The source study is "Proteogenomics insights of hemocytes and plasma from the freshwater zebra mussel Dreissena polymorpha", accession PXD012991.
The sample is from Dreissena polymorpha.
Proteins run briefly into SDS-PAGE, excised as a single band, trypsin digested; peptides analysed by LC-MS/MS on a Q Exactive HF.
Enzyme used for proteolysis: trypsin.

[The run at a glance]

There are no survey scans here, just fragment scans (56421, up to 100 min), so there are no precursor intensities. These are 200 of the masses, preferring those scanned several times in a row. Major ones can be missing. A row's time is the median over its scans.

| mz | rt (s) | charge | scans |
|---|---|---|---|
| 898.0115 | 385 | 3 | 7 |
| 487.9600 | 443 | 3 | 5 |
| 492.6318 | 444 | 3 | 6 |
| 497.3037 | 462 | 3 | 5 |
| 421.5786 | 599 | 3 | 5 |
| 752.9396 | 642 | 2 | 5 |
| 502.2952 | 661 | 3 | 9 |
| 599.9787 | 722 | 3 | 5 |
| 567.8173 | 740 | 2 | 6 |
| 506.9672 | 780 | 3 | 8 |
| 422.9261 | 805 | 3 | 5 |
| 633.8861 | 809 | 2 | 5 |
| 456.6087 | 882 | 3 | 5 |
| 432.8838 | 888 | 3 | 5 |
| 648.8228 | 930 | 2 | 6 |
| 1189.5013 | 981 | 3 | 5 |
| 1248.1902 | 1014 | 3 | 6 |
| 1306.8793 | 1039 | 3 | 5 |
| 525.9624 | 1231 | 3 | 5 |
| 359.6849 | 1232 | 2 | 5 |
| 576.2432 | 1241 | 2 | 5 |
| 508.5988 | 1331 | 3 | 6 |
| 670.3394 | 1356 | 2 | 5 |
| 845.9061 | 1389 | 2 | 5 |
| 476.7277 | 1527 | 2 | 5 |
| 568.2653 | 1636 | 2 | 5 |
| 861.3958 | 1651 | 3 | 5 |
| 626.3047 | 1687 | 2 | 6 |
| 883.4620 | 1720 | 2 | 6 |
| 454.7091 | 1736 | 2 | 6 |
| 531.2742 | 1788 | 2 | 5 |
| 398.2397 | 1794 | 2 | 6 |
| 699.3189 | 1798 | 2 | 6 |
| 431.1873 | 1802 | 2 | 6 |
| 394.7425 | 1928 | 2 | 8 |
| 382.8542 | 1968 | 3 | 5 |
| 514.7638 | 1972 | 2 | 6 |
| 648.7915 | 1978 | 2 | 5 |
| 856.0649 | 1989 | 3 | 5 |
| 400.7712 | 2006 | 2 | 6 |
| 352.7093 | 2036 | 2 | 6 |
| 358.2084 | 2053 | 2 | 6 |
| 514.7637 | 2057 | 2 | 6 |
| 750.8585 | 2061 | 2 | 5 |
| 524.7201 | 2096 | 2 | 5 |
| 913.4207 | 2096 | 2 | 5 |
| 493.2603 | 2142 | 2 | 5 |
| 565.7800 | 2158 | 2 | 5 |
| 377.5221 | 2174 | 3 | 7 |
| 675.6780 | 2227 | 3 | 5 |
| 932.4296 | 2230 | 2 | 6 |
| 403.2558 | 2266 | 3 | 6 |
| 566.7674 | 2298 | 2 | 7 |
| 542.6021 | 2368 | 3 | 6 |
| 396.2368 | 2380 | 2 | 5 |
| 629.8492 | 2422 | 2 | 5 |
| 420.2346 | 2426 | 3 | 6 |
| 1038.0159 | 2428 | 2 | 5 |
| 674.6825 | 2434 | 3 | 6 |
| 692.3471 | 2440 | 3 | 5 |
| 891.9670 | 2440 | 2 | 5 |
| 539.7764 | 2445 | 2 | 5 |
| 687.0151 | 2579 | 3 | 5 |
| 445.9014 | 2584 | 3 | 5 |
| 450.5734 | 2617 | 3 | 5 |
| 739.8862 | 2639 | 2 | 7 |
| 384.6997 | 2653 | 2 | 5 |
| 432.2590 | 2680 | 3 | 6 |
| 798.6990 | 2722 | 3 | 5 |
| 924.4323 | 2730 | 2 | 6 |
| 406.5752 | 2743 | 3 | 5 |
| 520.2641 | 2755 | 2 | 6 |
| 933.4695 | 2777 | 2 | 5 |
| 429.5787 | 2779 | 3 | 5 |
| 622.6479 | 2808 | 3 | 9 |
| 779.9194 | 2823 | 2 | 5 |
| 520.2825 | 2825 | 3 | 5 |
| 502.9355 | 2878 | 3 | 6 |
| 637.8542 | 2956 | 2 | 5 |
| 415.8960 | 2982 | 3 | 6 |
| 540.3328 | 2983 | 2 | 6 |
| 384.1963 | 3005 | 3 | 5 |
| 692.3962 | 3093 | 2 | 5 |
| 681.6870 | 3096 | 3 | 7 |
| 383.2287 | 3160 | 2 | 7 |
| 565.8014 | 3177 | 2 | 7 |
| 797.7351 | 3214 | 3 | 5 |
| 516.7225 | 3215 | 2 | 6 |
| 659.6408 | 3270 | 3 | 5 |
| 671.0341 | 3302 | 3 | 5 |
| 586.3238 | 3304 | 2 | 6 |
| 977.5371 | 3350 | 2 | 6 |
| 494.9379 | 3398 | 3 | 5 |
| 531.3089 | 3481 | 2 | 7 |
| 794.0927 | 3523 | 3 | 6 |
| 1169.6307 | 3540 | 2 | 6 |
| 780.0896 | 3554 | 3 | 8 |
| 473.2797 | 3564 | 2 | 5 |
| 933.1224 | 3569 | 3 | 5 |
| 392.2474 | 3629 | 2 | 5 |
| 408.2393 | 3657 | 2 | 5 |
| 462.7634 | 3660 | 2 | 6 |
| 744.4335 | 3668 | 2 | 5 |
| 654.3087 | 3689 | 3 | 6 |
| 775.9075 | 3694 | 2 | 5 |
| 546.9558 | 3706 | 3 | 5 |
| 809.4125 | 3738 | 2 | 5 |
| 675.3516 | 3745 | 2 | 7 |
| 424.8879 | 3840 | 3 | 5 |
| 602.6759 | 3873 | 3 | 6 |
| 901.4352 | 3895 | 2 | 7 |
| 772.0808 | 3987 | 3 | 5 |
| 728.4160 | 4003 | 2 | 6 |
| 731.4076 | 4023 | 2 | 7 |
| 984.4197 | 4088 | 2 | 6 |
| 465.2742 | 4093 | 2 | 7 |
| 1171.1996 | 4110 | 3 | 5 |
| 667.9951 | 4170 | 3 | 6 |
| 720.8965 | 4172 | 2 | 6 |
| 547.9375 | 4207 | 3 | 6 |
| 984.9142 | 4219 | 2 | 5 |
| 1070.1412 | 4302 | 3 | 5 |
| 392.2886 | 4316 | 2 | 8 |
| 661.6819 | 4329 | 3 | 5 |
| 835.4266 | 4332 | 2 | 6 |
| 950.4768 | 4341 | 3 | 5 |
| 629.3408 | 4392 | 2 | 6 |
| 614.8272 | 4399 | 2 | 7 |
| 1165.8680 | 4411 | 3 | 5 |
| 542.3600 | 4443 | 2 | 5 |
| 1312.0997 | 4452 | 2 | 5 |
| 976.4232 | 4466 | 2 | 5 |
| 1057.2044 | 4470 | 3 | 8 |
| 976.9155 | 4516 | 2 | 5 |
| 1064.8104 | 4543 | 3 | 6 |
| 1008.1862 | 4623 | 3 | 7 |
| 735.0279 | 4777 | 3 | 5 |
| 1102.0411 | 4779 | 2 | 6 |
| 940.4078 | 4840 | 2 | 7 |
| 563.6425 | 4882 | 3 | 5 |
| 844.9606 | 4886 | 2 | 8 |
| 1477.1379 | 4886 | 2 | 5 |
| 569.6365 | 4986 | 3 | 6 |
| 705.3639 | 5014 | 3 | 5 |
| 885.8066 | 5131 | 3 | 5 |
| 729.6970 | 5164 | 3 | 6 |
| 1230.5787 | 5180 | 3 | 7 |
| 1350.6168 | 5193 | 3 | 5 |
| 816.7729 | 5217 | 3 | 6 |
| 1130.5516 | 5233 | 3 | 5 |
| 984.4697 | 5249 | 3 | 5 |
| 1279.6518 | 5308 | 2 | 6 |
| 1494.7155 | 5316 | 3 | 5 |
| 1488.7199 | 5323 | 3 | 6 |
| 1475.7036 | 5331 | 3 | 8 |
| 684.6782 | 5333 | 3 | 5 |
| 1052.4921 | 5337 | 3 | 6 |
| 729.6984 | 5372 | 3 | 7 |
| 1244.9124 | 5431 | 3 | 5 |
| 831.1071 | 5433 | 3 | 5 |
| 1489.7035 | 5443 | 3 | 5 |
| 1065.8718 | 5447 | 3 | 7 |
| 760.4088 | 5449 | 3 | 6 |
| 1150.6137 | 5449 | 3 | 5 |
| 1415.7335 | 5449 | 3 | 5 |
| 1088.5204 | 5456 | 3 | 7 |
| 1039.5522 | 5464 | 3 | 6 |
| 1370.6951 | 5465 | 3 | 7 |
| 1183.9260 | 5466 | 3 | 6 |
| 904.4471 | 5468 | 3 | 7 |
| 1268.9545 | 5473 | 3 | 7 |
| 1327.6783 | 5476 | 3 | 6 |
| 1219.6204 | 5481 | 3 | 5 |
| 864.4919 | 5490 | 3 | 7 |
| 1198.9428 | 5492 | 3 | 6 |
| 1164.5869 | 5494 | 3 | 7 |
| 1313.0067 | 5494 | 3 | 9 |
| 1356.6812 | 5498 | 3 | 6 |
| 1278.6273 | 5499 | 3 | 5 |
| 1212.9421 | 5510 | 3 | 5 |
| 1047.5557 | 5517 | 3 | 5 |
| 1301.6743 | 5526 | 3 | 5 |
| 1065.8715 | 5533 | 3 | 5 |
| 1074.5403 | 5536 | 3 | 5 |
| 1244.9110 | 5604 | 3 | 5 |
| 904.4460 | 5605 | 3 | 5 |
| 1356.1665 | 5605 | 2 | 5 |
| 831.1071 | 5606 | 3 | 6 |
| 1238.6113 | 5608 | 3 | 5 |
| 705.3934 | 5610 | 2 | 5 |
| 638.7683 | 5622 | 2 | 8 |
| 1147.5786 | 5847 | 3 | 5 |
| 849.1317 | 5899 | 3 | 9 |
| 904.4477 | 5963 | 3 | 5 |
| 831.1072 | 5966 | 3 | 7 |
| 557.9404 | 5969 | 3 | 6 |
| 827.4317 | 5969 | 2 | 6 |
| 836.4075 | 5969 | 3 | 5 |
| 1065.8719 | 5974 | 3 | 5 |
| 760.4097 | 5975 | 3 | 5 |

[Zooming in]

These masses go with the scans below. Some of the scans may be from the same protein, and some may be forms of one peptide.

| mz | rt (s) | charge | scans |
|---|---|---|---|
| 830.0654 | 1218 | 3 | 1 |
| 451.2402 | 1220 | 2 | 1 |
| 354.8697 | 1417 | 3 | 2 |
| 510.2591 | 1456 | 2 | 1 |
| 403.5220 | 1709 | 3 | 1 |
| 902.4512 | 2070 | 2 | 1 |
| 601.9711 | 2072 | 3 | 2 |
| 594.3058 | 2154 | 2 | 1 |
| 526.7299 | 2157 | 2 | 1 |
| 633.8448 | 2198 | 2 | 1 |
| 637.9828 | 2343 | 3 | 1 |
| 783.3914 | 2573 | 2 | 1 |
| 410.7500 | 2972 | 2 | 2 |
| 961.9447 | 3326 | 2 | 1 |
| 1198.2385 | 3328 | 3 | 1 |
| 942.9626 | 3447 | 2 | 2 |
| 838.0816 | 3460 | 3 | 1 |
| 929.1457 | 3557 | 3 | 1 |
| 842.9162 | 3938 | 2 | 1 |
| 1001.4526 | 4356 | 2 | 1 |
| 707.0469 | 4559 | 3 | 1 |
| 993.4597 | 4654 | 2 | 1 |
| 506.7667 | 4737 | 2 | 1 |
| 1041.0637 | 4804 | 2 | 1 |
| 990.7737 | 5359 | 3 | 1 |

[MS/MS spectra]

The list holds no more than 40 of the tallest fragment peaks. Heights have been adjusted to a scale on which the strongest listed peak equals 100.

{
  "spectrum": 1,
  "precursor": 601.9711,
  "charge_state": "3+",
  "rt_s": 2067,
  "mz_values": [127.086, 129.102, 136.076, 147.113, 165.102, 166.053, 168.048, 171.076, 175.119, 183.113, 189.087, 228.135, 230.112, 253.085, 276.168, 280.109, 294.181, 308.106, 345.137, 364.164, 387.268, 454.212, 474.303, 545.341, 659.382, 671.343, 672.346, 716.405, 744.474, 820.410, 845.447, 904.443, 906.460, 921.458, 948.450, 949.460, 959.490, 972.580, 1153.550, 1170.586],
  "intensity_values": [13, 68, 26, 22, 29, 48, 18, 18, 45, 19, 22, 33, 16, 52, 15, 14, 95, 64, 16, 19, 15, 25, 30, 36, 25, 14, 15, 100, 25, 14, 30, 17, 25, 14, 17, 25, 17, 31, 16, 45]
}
Putative peptide: INYKDPNNEGNASLVR
Chance of being right: 0.99
Competing matches: none in contention
Assignments: 136.076: imm Y | 175.119: y1 | 228.135: b2 | 387.268: y3 | 474.303: y4 | 545.341: y5 | 659.382: y6 | 716.405: y7 | 845.447: y8 | 959.490: y9 | 1153.550: y11-NH3 | 1170.586: y11

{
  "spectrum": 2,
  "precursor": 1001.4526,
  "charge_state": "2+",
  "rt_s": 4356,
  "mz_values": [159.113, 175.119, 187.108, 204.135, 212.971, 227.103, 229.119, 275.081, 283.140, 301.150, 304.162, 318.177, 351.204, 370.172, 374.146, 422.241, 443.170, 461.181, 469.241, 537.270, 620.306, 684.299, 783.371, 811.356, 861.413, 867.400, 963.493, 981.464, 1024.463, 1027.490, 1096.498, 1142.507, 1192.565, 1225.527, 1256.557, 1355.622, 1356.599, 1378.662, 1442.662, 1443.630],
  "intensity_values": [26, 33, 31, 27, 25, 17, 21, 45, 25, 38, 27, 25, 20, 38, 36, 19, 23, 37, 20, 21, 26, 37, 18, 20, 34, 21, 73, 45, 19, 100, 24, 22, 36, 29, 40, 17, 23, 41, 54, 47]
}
Putative peptide: SVNC(cam)VSVNDPFVM(ox)DAFGK
Chance of being right: 0.99
Competing matches: none in contention
Assignments: 159.113: a2 | 187.108: b2 | 204.135: y2 | 275.081: internal-NC(cam) | 283.140: b3-H2O | 301.150: b3 | 351.204: y3 | 374.146: internal-VNC(cam) | 422.241: y4 | 443.170: b4-H2O | 461.181: b4 | 537.270: y5 | 620.306: y6-CH4SO | 684.299: y6 | 783.371: y7 | 963.493: y9-CH4SO | 1027.490: y9 | 1142.507: y10 | 1192.565: y11-CH4SO | 1256.557: y11 | 1355.622: y12 | 1378.662: y13-CH4SO | 1442.662: y13

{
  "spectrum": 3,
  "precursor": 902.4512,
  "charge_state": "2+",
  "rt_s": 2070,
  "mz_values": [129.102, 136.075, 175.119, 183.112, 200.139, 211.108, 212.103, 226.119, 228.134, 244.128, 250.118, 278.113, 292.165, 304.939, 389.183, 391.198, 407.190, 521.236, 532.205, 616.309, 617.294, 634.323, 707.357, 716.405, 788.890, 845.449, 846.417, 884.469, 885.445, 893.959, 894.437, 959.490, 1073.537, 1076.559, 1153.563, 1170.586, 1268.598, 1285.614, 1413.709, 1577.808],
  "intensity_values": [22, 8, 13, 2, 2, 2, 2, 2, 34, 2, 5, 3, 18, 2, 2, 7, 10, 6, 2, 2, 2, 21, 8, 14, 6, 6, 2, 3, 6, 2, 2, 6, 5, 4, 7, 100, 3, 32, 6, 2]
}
Same neutral mass as scan 1, in a different charge state and at about the same time. The peaks in common include that scan's b2, y1, y7, y8, y9 and y11.
Putative peptide: INYKDPNNEGNASLVR
Chance of being right: 0.99
Competing matches: none in contention
Assignments: 136.075: imm Y | 175.119: y1 | 200.139: a2 | 211.108: b2-NH3 | 212.103: internal-PN | 228.134: b2 | 244.128: internal-KD | 250.118: internal-NY-CO | 278.113: internal-NY | 292.165: internal-YK | 391.198: b3 | 407.190: internal-YKD | 521.236: internal-NYKD | 616.309: b5-H2O | 617.294: b5-NH3 | 634.323: b5 | 707.357: y13++ | 716.405: y7 | 788.890: y14++ | 845.449: y8 | 959.490: y9 | 1073.537: y10 | 1153.563: y11-NH3 | 1170.586: y11 | 1268.598: y12-NH3 | 1285.614: y12 | 1413.709: y13

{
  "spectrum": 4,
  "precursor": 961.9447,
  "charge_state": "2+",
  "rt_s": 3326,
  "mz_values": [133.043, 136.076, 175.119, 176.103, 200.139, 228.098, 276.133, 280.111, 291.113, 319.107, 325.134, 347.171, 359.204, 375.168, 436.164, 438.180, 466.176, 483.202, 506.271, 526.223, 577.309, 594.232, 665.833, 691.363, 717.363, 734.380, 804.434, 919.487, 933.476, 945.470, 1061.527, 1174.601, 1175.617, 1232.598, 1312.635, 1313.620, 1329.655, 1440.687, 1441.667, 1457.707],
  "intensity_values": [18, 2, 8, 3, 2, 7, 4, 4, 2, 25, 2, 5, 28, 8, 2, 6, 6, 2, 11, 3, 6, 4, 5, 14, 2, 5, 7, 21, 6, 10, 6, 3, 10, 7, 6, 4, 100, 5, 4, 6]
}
Putative peptide: TGC(cam)FQPGNQEINAFPS(fo)K
Chance of being right: 0.85
Competing matches: anything else - 0.15
Assignments: 133.043: imm C(cam) | 276.133: internal-FQ | 291.113: a3 | 319.107: b3 | 436.164: internal-C(cam)FQ | 438.180: a4 | 466.176: b4 | 577.309: y5 | 594.232: b5 | 804.434: y7 | 933.476: y8 | 1061.527: y9 | 1232.598: y11 | 1312.635: y12-NH3 | 1329.655: y12 | 1440.687: y13-NH3 | 1457.707: y13

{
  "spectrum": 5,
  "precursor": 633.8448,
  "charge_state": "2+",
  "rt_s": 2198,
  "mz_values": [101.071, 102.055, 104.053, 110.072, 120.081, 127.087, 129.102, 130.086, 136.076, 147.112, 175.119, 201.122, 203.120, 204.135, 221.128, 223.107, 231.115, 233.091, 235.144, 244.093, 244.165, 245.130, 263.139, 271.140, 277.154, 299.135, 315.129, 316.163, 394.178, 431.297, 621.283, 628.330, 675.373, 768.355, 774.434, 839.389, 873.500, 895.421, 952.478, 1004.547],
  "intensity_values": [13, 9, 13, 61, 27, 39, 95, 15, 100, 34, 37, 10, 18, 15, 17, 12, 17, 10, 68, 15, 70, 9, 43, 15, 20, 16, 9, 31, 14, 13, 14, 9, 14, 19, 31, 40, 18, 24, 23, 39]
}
Putative peptide: YVMVVEDGKVK
Chance of being right: 0.99
Competing matches: none in contention
Assignments: 102.055: imm E | 104.053: imm M | 129.102: y1-H2O | 130.086: y1-NH3 | 136.076: imm Y | 147.112: y1 | 235.144: a2 | 245.130: b2-H2O | 263.139: b2 | 394.178: b3 | 431.297: y4 | 675.373: y6 | 774.434: y7 | 873.500: y8 | 1004.547: y9

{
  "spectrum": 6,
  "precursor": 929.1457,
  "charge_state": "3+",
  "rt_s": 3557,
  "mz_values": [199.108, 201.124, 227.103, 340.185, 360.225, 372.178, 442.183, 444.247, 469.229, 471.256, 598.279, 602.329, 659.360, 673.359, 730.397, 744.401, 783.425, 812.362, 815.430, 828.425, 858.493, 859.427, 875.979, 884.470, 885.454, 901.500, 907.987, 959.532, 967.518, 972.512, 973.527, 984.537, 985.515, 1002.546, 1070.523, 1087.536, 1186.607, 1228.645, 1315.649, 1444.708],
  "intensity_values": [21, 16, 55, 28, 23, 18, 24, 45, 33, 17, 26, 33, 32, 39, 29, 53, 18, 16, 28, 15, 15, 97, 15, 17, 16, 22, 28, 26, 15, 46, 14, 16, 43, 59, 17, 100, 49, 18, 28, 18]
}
Putative peptide: KAQMTVAK(carb)TPELEEVDIDAANQNVK
Chance of being right: 0.90
Competing matches: none in contention
Assignments: 199.108: internal-TP | 201.124: internal-TV | 227.103: internal-PE | 340.185: internal-PEL | 360.225: y3 | 372.178: internal-ELE | 469.229: internal-PELE | 471.256: y4-NH3 | 602.329: y5 | 659.360: b6 | 673.359: y6 | 730.397: b7 | 744.401: y7 | 859.427: y8 | 884.470: b8-NH3 | 901.500: b8 | 972.512: y9 | 984.537: b9-H2O | 985.515: b9-NH3 | 1002.546: b9 | 1070.523: y10-NH3 | 1087.536: y10 | 1186.607: y11 | 1228.645: b11 | 1315.649: y12 | 1444.708: y13

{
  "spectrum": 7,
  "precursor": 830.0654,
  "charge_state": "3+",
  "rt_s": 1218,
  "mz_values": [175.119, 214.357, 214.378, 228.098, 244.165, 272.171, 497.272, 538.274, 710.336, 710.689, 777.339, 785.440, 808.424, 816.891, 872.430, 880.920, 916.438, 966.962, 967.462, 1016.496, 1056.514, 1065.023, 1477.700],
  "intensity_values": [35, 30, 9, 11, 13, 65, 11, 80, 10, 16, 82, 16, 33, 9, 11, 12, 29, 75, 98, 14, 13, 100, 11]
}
Putative peptide: ASSNPVTAQRPPGEEEKGDHEPR
Chance of being right: 0.99
Competing matches: none in contention
Assignments: 175.119: y1 | 228.098: b3-H2O | 272.171: y2 | 497.272: internal-PVTAQ | 538.274: y4 | 816.891: y14++ | 880.920: y15++ | 916.438: y16++ | 966.962: y17++ | 967.462: y8 | 1016.496: y18++ | 1056.514: y19-NH3++ | 1065.023: y19++

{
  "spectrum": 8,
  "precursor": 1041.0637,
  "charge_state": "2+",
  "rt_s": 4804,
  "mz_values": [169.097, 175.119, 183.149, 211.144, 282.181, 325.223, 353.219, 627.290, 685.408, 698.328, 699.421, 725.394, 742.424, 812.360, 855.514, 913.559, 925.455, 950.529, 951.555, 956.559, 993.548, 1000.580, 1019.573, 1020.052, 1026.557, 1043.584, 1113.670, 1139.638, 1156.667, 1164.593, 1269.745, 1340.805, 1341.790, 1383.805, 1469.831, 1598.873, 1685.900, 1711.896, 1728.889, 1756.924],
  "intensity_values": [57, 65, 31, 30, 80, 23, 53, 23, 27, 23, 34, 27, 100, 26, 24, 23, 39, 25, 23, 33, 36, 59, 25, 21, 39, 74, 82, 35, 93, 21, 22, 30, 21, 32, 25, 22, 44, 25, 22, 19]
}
Putative peptide: APLASEENILSTLGPK(carb)LER
Chance of being right: 0.85
Competing matches: anything else - 0.15
Assignments: 169.097: b2 | 175.119: y1 | 183.149: internal-PL-CO | 211.144: internal-PL | 282.181: b3 | 325.223: a4 | 353.219: b4 | 685.408: y5 | 698.328: b7 | 725.394: y6-NH3 | 742.424: y6 | 855.514: y7 | 925.455: b9 | 956.559: y8 | 1026.557: y9-NH3 | 1043.584: y9 | 1139.638: y10-NH3 | 1156.667: y10 | 1269.745: y11 | 1383.805: y12 | 1711.896: y15-NH3 | 1728.889: y15

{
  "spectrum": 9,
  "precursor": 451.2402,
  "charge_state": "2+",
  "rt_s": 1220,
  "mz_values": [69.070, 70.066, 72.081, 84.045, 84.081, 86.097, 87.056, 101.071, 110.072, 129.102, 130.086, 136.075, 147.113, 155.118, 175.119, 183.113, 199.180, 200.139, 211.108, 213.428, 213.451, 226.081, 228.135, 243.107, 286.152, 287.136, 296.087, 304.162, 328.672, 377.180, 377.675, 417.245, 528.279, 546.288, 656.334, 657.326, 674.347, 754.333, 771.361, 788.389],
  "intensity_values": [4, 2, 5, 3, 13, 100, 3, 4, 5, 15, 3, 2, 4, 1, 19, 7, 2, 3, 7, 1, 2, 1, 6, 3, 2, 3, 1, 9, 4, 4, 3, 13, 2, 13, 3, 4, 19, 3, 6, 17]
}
Putative peptide: INQEIER
Chance of being right: 0.99
Competing matches: none in contention
Assignments: 84.045: imm E-H2O | 86.097: imm L/I | 87.056: imm N | 101.071: imm Q | 175.119: y1 | 200.139: a2 | 211.108: b2-NH3 | 228.135: b2 | 243.107: internal-NQ | 286.152: y2-H2O | 287.136: y2-NH3 | 304.162: y2 | 328.672: y5-H2O++ | 417.245: y3 | 528.279: y4-H2O | 546.288: y4 | 656.334: y5-H2O | 657.326: y5-NH3 | 674.347: y5 | 771.361: y6-NH3 | 788.389: y6

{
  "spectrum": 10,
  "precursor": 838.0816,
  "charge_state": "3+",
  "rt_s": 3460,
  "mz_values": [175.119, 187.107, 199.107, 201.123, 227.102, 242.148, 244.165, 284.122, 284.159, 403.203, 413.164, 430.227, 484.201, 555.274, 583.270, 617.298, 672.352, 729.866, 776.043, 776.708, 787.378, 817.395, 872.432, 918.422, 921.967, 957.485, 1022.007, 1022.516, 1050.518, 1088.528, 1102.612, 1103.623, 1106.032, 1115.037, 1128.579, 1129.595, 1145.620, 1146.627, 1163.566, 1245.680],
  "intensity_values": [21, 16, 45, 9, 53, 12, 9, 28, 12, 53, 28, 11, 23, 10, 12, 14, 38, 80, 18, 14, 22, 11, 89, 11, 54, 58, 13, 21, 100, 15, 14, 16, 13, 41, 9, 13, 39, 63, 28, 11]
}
Putative peptide: VSPEGEAVAVDDRVGLTAEVDNNR
Chance of being right: 0.99
Competing matches: none in contention
Assignments: 175.119: y1 | 187.107: b2 | 199.107: internal-PE-CO | 227.102: internal-PE | 242.148: internal-AVA | 284.122: internal-PEG | 284.159: b3 | 403.203: y3 | 413.164: internal-PEGE | 484.201: internal-PEGEA | 583.270: internal-PEGEAV | 617.298: y5 | 672.352: y12++ | 729.866: y13++ | 776.043: y22+++ | 787.378: y14++ | 872.432: y16++ | 918.422: y8 | 921.967: y17++ | 957.485: y18++ | 1022.007: y19++ | 1022.516: y19++ isotope | 1050.518: y20++ | 1088.528: y10 | 1106.032: y21-H2O++ | 1115.037: y21++ | 1163.566: y22++

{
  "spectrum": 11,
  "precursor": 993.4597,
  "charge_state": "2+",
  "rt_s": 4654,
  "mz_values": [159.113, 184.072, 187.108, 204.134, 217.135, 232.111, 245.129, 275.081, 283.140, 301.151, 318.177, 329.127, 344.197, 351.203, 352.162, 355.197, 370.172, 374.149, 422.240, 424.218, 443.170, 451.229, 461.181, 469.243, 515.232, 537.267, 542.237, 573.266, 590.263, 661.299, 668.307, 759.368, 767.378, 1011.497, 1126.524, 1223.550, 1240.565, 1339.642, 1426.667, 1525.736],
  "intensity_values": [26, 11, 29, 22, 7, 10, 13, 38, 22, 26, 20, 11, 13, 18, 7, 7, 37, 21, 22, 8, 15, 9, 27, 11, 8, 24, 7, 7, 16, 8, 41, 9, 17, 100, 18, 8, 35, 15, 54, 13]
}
Against scan 2, the neutral mass is about 15.99 Da lighter. Recurring here: that scan's b2, b3, b4, y2, y3, y4 and y5. Moved by the same mass: scan 2's y6 to 668.307, y7 to 767.378, y9 to 1011.497, y10 to 1126.524, y11 to 1240.565.
Putative peptide: SVNC(cam)VSVNDPFVMDAFGK
Chance of being right: 0.99
Competing matches: none in contention
Assignments: 159.113: a2 | 187.108: b2 | 204.134: y2 | 217.135: internal-PF-CO | 245.129: internal-PF | 275.081: internal-NC(cam) | 283.140: b3-H2O | 301.151: b3 | 344.197: internal-PFV | 351.203: y3 | 374.149: internal-VNC(cam) | 422.240: y4 | 443.170: b4-H2O | 461.181: b4 | 537.267: y5 | 542.237: b5-H2O | 590.263: internal-PFVMD | 661.299: internal-PFVMDA | 668.307: y6 | 767.378: y7 | 1011.497: y9 | 1126.524: y10 | 1223.550: y11-NH3 | 1240.565: y11 | 1339.642: y12 | 1426.667: y13 | 1525.736: y14

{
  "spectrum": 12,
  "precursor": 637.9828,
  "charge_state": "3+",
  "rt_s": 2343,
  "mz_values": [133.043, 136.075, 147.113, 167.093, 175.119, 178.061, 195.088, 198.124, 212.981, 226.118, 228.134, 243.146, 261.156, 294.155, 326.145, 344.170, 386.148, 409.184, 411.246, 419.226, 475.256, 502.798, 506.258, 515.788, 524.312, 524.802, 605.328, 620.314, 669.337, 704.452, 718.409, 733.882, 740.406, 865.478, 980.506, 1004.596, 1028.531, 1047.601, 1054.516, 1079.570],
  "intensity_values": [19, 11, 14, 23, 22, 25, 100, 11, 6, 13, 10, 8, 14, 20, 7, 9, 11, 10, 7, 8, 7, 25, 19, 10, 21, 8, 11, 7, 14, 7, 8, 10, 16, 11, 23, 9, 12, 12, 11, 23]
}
Putative peptide: no reliable match
Part of the spectrum fits: GHVDFLVSSANK (2+, m/z 637.33): 147.113: y1 | 195.088: b2 | 261.156: y2 | 294.155: b3 | 409.184: b4 | 419.226: y4 | 506.258: y5 | 605.328: y6 | 669.337: b6 | 718.409: y7 | 865.478: y8 | 980.506: y9 | 1079.570: y10

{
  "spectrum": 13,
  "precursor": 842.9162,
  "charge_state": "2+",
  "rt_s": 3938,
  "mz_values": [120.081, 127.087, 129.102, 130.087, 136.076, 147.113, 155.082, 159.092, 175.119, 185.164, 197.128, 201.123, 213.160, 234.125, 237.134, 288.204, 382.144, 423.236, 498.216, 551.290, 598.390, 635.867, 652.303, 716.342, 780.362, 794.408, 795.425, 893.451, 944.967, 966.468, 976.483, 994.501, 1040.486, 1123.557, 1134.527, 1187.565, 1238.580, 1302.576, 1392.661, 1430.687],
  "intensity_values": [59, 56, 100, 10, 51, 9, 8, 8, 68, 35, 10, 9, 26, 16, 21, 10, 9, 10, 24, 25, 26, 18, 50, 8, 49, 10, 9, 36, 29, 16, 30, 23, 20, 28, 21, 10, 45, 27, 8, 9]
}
Putative peptide: unassigned

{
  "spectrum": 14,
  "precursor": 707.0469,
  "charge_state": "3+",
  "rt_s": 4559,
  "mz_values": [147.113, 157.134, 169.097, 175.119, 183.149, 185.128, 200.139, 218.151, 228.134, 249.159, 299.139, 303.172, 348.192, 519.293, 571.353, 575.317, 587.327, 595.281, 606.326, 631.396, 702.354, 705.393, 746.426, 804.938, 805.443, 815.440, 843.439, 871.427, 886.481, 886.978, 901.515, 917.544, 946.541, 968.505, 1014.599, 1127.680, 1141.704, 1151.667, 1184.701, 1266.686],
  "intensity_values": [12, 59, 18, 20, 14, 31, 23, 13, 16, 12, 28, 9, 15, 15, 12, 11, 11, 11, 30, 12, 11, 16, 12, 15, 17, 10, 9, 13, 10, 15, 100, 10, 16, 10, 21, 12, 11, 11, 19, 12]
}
Putative peptide: ALYYGATLDHLPVVSGPFAK
Chance of being right: 0.99
Competing matches: none in contention
Assignments: 147.113: y1 | 157.134: a2 | 185.128: b2 | 200.139: y2-H2O | 218.151: y2 | 348.192: b3 | 519.293: y5 | 606.326: y6 | 705.393: y7 | 804.938: y16++ | 805.443: y16++ isotope | 886.481: y17++ | 886.978: y17++ isotope | 901.515: y9 | 1014.599: y10 | 1151.667: y11 | 1266.686: y12

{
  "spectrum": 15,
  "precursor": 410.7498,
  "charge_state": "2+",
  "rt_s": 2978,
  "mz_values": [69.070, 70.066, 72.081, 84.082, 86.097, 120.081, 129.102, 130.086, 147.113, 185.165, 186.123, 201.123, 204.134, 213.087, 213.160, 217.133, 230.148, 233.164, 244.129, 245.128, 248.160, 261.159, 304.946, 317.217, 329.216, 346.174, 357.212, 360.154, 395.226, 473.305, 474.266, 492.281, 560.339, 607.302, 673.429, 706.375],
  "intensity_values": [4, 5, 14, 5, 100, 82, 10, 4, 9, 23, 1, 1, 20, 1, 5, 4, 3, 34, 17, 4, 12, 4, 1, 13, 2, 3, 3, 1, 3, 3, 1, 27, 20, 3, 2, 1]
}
Putative peptide: FLSGVIGK
Chance of being right: 0.99
Competing matches: none in contention
Assignments: 72.081: imm V | 84.082: imm K-NH3 | 86.097: imm L/I | 120.081: imm F | 129.102: y1-H2O | 130.086: y1-NH3 | 147.113: y1 | 185.165: internal-VI-CO | 186.123: y2-H2O | 201.123: internal-LS | 204.134: y2 | 213.160: internal-VI | 233.164: a2 | 244.129: internal-SGV | 261.159: b2 | 317.217: y3 | 357.212: internal-LSGV | 473.305: y5 | 560.339: y6 | 673.429: y7

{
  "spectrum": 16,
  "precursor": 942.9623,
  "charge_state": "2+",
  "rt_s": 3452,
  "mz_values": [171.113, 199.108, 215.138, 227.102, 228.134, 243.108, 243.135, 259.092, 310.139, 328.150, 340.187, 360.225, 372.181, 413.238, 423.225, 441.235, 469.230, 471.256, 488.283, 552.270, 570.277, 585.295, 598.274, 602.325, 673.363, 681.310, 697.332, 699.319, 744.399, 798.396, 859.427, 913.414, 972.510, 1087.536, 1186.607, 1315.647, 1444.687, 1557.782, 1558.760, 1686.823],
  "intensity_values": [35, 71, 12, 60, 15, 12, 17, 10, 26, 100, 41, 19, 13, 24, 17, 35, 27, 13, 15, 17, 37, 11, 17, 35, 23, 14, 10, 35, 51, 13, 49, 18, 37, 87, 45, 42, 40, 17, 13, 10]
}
Compared with scan 6, this peptide measures about 900.51 Da lighter. Recurring here: that scan's y6, y7, y8, y9, y10, y11, y12 and y13.
Putative peptide: TPELEEVDIDAANQNVK
Chance of being right: 0.99
Competing matches: none in contention
Assignments: 171.113: a2 | 199.108: b2 | 215.138: internal-EL-CO | 227.102: internal-PE | 243.108: internal-NQ | 243.135: internal-EL | 259.092: internal-EE | 310.139: b3-H2O | 328.150: b3 | 340.187: internal-PEL | 360.225: y3 | 413.238: a4 | 423.225: b4-H2O | 441.235: b4 | 469.230: internal-PELE | 471.256: y4-NH3 | 488.283: y4 | 552.270: b5-H2O | 570.277: b5 | 585.295: y5-NH3 | 598.274: internal-PELEE | 602.325: y5 | 673.363: y6 | 681.310: b6-H2O | 699.319: b6 | 744.399: y7 | 859.427: y8 | 913.414: b8 | 972.510: y9 | 1087.536: y10 | 1186.607: y11 | 1315.647: y12 | 1444.687: y13 | 1557.782: y14 | 1686.823: y15

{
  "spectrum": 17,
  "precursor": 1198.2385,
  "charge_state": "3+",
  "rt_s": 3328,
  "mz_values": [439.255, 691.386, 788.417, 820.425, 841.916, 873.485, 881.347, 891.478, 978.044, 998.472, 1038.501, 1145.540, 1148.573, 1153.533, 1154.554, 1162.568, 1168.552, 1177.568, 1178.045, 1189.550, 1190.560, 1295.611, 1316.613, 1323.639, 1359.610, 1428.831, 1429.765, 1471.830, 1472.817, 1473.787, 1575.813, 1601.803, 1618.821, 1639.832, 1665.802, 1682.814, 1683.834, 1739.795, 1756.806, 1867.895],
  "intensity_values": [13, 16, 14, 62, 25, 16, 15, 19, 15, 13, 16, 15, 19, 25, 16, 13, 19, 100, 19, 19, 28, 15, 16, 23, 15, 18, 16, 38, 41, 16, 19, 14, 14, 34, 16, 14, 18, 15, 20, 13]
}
Putative peptide: none found

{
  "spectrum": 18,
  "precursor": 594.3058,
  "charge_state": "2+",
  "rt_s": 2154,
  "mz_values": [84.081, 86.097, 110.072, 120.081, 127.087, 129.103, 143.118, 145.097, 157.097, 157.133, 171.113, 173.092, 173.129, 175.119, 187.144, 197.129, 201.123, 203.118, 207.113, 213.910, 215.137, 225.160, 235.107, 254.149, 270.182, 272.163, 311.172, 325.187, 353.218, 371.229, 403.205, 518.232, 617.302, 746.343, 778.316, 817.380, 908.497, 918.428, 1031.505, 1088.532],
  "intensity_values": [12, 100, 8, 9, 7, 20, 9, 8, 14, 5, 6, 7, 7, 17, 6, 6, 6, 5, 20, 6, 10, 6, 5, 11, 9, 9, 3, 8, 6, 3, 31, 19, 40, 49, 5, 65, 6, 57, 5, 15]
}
Against scan 10, this peptide measures about 1324.63 Da lighter. Shared peaks include that scan's y1, y3, y5, y8 and y10.
Putative peptide: VGLTAEVDNNR
Chance of being right: 0.99
Competing matches: none in contention
Assignments: 86.097: imm L/I | 129.103: a2 | 143.118: internal-GL-CO | 145.097: internal-TA-CO | 157.097: b2 | 171.113: internal-GL | 173.092: internal-TA | 175.119: y1 | 187.144: internal-LT-CO | 197.129: internal-LT-H2O | 215.137: internal-LT | 270.182: b3 | 353.218: b4-H2O | 371.229: b4 | 403.205: y3 | 518.232: y4 | 617.302: y5 | 746.343: y6 | 817.380: y7 | 918.428: y8 | 1031.505: y9 | 1088.532: y10

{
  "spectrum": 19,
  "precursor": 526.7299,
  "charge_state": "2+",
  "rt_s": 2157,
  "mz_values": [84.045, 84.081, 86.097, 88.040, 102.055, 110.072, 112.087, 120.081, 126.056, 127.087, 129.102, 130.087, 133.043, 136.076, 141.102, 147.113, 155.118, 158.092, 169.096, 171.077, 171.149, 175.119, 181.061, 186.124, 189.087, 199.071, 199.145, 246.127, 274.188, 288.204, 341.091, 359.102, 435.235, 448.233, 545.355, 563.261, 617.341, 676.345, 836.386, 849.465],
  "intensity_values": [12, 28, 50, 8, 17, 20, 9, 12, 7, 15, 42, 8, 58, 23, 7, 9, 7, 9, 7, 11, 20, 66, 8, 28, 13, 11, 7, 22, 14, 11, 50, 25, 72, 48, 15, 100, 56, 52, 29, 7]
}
Putative peptide: ESC(cam)IDC(cam)LR
Chance of being right: 0.99
Competing matches: none in contention
Assignments: 84.045: imm E-H2O | 86.097: imm L/I | 88.040: imm D | 102.055: a1 | 112.087: imm R-NH3 | 133.043: imm C(cam) | 158.092: y1-NH3 | 175.119: y1 | 189.087: a2 | 199.071: b2-H2O | 288.204: y2 | 359.102: b3-H2O | 448.233: y3 | 563.261: y4 | 676.345: y5

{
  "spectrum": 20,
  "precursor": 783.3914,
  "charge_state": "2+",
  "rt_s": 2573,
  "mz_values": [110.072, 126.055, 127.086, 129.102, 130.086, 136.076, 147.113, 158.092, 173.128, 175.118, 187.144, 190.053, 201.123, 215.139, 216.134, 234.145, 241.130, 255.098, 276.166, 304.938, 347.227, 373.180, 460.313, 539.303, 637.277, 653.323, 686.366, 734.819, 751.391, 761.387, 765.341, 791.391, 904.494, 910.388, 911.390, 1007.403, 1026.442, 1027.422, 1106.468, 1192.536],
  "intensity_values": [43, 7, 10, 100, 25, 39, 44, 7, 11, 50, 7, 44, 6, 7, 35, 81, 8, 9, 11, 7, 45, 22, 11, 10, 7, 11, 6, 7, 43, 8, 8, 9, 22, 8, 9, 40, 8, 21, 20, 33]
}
Putative peptide: (ac)-M(ox)ETNKDTEVILSK
Chance of being right: 0.99
Competing matches: none in contention
Assignments: 129.102: y1-H2O | 130.086: y1-NH3 | 147.113: y1 | 173.128: internal-LS-CO | 190.053: b1 | 201.123: internal-LS | 216.134: y2-H2O | 234.145: y2 | 255.098: b2-CH4SO | 347.227: y3 | 460.313: y4 | 751.391: precursor-CH4SO++ | 904.494: y8 | 1007.403: b8 | 1106.468: b9

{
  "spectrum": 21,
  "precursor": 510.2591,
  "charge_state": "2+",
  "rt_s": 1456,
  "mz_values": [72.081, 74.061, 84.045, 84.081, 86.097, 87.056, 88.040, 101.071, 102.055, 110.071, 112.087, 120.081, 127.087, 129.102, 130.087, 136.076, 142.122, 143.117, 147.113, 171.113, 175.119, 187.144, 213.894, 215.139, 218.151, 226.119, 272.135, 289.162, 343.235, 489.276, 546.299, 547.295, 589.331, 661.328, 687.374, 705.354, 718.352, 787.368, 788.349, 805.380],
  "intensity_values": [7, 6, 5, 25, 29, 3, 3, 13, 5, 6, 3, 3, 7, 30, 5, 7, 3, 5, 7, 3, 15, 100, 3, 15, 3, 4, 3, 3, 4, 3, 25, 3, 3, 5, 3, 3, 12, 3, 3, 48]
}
Putative peptide: TLSGDGSLNR
Chance of being right: 0.99
Competing matches: none in contention
Assignments: 74.061: a1 | 86.097: imm L/I | 87.056: imm N | 88.040: imm D | 112.087: imm R-NH3 | 175.119: y1 | 187.144: a2 | 215.139: b2 | 272.135: y2-NH3 | 289.162: y2 | 489.276: y4 | 546.299: y5 | 661.328: y6 | 718.352: y7 | 787.368: y8-H2O | 788.349: y8-NH3 | 805.380: y8

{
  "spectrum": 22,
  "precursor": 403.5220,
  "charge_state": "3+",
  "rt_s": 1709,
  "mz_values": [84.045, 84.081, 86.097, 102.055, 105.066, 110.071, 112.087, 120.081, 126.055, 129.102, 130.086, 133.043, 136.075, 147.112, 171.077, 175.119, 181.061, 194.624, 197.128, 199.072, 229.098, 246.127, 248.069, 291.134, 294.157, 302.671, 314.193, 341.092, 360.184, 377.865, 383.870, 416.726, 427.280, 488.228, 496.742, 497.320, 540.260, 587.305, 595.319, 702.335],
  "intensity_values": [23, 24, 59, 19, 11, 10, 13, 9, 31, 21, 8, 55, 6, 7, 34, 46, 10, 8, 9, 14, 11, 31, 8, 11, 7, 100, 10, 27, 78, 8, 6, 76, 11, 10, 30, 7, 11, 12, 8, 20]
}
Putative peptide: ESC(cam)IDC(cam)LRR
Chance of being right: 0.99
Competing matches: none in contention
Assignments: 84.045: imm E-H2O | 86.097: imm L/I | 102.055: a1 | 112.087: imm R-NH3 | 133.043: imm C(cam) | 175.119: y1 | 199.072: b2-H2O | 248.069: internal-SC(cam) | 294.157: y4-NH3++ | 302.671: y4++ | 314.193: y2-NH3 | 360.184: y5++ | 416.726: y6++ | 427.280: y3-NH3 | 488.228: y7-NH3++ | 496.742: y7++ | 540.260: y8++ | 587.305: y4-NH3 | 702.335: y5-NH3

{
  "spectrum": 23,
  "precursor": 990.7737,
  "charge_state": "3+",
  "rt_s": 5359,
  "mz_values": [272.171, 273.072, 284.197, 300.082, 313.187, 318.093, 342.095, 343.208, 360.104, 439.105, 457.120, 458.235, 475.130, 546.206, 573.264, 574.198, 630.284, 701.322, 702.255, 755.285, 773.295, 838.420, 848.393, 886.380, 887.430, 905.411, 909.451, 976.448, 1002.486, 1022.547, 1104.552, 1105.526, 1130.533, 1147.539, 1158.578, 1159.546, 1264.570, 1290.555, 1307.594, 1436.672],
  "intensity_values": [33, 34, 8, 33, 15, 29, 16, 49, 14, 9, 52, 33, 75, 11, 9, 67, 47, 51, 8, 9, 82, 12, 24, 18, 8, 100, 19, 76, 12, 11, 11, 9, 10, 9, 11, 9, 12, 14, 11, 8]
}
Putative peptide: C(cam)DDSDVAALVVVNGSGM(ox)C(cam)KAGFAGDDAPR
Chance of being right: 0.40
Competing matches: anything else - 0.60
Assignments: 272.171: y2 | 284.197: internal-ALV | 300.082: internal-DDS-H2O | 313.187: internal-VVN | 318.093: internal-DDS | 343.208: y3 | 458.235: y4 | 573.264: y5 | 630.284: y6 | 701.322: y7 | 848.393: y8 | 905.411: y9 | 976.448: y10 | 1104.552: y11 | 1264.570: y12

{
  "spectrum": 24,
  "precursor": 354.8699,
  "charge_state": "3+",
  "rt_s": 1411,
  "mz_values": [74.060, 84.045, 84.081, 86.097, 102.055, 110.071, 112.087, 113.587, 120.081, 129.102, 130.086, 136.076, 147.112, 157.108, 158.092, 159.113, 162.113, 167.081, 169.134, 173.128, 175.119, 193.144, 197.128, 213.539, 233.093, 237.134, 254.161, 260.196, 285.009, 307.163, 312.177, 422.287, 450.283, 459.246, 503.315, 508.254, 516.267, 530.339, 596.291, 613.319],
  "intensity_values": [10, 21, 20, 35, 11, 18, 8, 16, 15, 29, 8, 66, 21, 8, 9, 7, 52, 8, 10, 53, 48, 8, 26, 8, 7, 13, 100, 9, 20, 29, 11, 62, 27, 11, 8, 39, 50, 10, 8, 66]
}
Putative peptide: RPPVPGFHR
Chance of being right: 0.99
Competing matches: none in contention
Assignments: 110.071: imm H | 112.087: imm R-NH3 | 120.081: imm F | 157.108: y1-H2O | 158.092: y1-NH3 | 169.134: internal-PV-CO | 175.119: y1 | 197.128: internal-PV | 237.134: b2-NH3 | 254.161: b2 | 307.163: y5++ | 312.177: y2 | 422.287: a4 | 450.283: b4 | 459.246: y3 | 516.267: y4 | 596.291: y5-NH3 | 613.319: y5

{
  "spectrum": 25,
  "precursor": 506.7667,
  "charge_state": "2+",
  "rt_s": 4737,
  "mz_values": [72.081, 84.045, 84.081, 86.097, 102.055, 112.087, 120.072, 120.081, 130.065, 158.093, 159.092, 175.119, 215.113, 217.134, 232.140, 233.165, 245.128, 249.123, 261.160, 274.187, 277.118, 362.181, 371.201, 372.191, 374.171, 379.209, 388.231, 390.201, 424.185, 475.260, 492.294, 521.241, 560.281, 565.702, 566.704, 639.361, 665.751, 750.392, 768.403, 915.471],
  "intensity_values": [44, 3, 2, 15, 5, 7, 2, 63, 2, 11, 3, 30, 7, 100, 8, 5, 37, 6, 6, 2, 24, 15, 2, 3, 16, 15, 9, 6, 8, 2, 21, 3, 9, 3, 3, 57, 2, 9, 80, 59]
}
Putative peptide: PFEFLFGR
Chance of being right: 0.99
Competing matches: none in contention
Assignments: 84.045: imm E-H2O | 86.097: imm L/I | 102.055: imm E | 112.087: imm R-NH3 | 120.081: imm F | 158.093: y1-NH3 | 175.119: y1 | 215.113: y2-NH3 | 217.134: a2 | 232.140: y2 | 233.165: internal-FL-CO | 245.128: b2 | 249.123: internal-FE-CO | 261.160: internal-FL | 277.118: internal-FE | 362.181: y3-NH3 | 372.191: internal-EFL-H2O | 374.171: b3 | 379.209: y3 | 390.201: internal-EFL | 424.185: internal-FEF | 492.294: y4 | 521.241: b4 | 639.361: y5 | 750.392: y6-H2O | 768.403: y6 | 915.471: y7

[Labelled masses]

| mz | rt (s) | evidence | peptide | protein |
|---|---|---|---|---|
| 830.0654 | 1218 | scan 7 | ASSNPVTAQRPPGEEEKGDHEPR | Uncharacterized protein (A0A9D4R041) |
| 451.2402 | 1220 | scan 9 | INQEIER | Guanine nucleotide-binding protein subunit alpha (A0A9D4LWJ1) |
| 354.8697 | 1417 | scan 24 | RPPVPGFHR | Uncharacterized protein (A0A9D4R041) |
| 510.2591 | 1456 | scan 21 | TLSGDGSLNR | Major facilitator superfamily (MFS) profile domain-containing protein (A0A9D3YTF6) |
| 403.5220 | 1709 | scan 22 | ESC(cam)IDC(cam)LRR | Uncharacterized protein (A0A9D4RFA4) |
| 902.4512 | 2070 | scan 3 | INYKDPNNEGNASLVR | Guanine nucleotide-binding protein subunit alpha (A0A9D4LWJ1) |
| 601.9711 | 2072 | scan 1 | INYKDPNNEGNASLVR | Guanine nucleotide-binding protein subunit alpha (A0A9D4LWJ1) |
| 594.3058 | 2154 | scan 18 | VGLTAEVDNNR | Uncharacterized protein (A0A9D4RFA4) |
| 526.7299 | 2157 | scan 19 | ESC(cam)IDC(cam)LR | Uncharacterized protein (A0A9D4RFA4) |
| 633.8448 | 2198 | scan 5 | YVMVVEDGKVK | Peroxiredoxin-5 (A0A9D4KR41) |
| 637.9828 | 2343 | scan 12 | not assigned | - |
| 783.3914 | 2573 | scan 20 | (ac)-M(ox)ETNKDTEVILSK | Uncharacterized protein (A0A9D4RFA4) |
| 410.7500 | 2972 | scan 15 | FLSGVIGK | Uncharacterized protein (A0A9D4R041) |
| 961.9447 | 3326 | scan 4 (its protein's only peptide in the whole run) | TGC(cam)FQPGNQEINAFPS(fo)K | Uncharacterized protein (A0A9D4EVX8) (rests on one peptide) |
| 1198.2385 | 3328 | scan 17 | not assigned | - |
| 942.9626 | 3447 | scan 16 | TPELEEVDIDAANQNVK | Uncharacterized protein (A0A9D4RFA4) |
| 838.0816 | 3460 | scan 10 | VSPEGEAVAVDDRVGLTAEVDNNR | Uncharacterized protein (A0A9D4RFA4) |
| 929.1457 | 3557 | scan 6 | KAQMTVAK(carb)TPELEEVDIDAANQNVK | Uncharacterized protein (A0A9D4RFA4) |
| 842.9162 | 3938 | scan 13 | not assigned | - |
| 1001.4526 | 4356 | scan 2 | SVNC(cam)VSVNDPFVM(ox)DAFGK | Peroxiredoxin-5 (A0A9D4KR41) |
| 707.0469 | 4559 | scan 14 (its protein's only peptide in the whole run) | ALYYGATLDHLPVVSGPFAK | Deltamethrin resistance protein prag01 domain-containing protein (A0A9D4KII3) (rests on one peptide) |
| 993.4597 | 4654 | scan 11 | SVNC(cam)VSVNDPFVMDAFGK | Peroxiredoxin-5 (A0A9D4KR41) |
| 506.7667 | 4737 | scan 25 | PFEFLFGR | Charged multivesicular body protein 2a (A0A9D4RLJ9) |
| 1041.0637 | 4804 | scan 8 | APLASEENILSTLGPK(carb)LER | Uncharacterized protein (A0A9D4R041) |
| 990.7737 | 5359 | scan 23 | C(cam)DDSDVAALVVVNGSGM(ox)C(cam)KAGFAGDDAPR (only a guess) | - |

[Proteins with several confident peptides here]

- Scans 1, 3 and 9: 2 peptides of Guanine nucleotide-binding protein subunit alpha (DPMN_029483, A0A9D4LWJ1). These scans cover residues 15-21 and 93-108 of its 355 residues.
- Scans 2, 5 and 11: 2 peptides of Peroxiredoxin-5 (DPMN_086553, A0A9D4KR41). These scans cover residues 100-117 and 157-167 of its 190 residues.
- Scans 6, 10, 16, 18, 19, 20 and 22: 7 peptides of Uncharacterized protein (DPMN_027211, A0A9D4RFA4). These scans cover residues 1-13, 76-100, 104-127 and 131-139 of its 147 residues.
- Scans 7, 8, 15 and 24: 4 peptides of Uncharacterized protein (DPMN_091589, A0A9D4R041). These scans cover residues 389-397, 434-441, 733-755 and 851-869 of its 910 residues.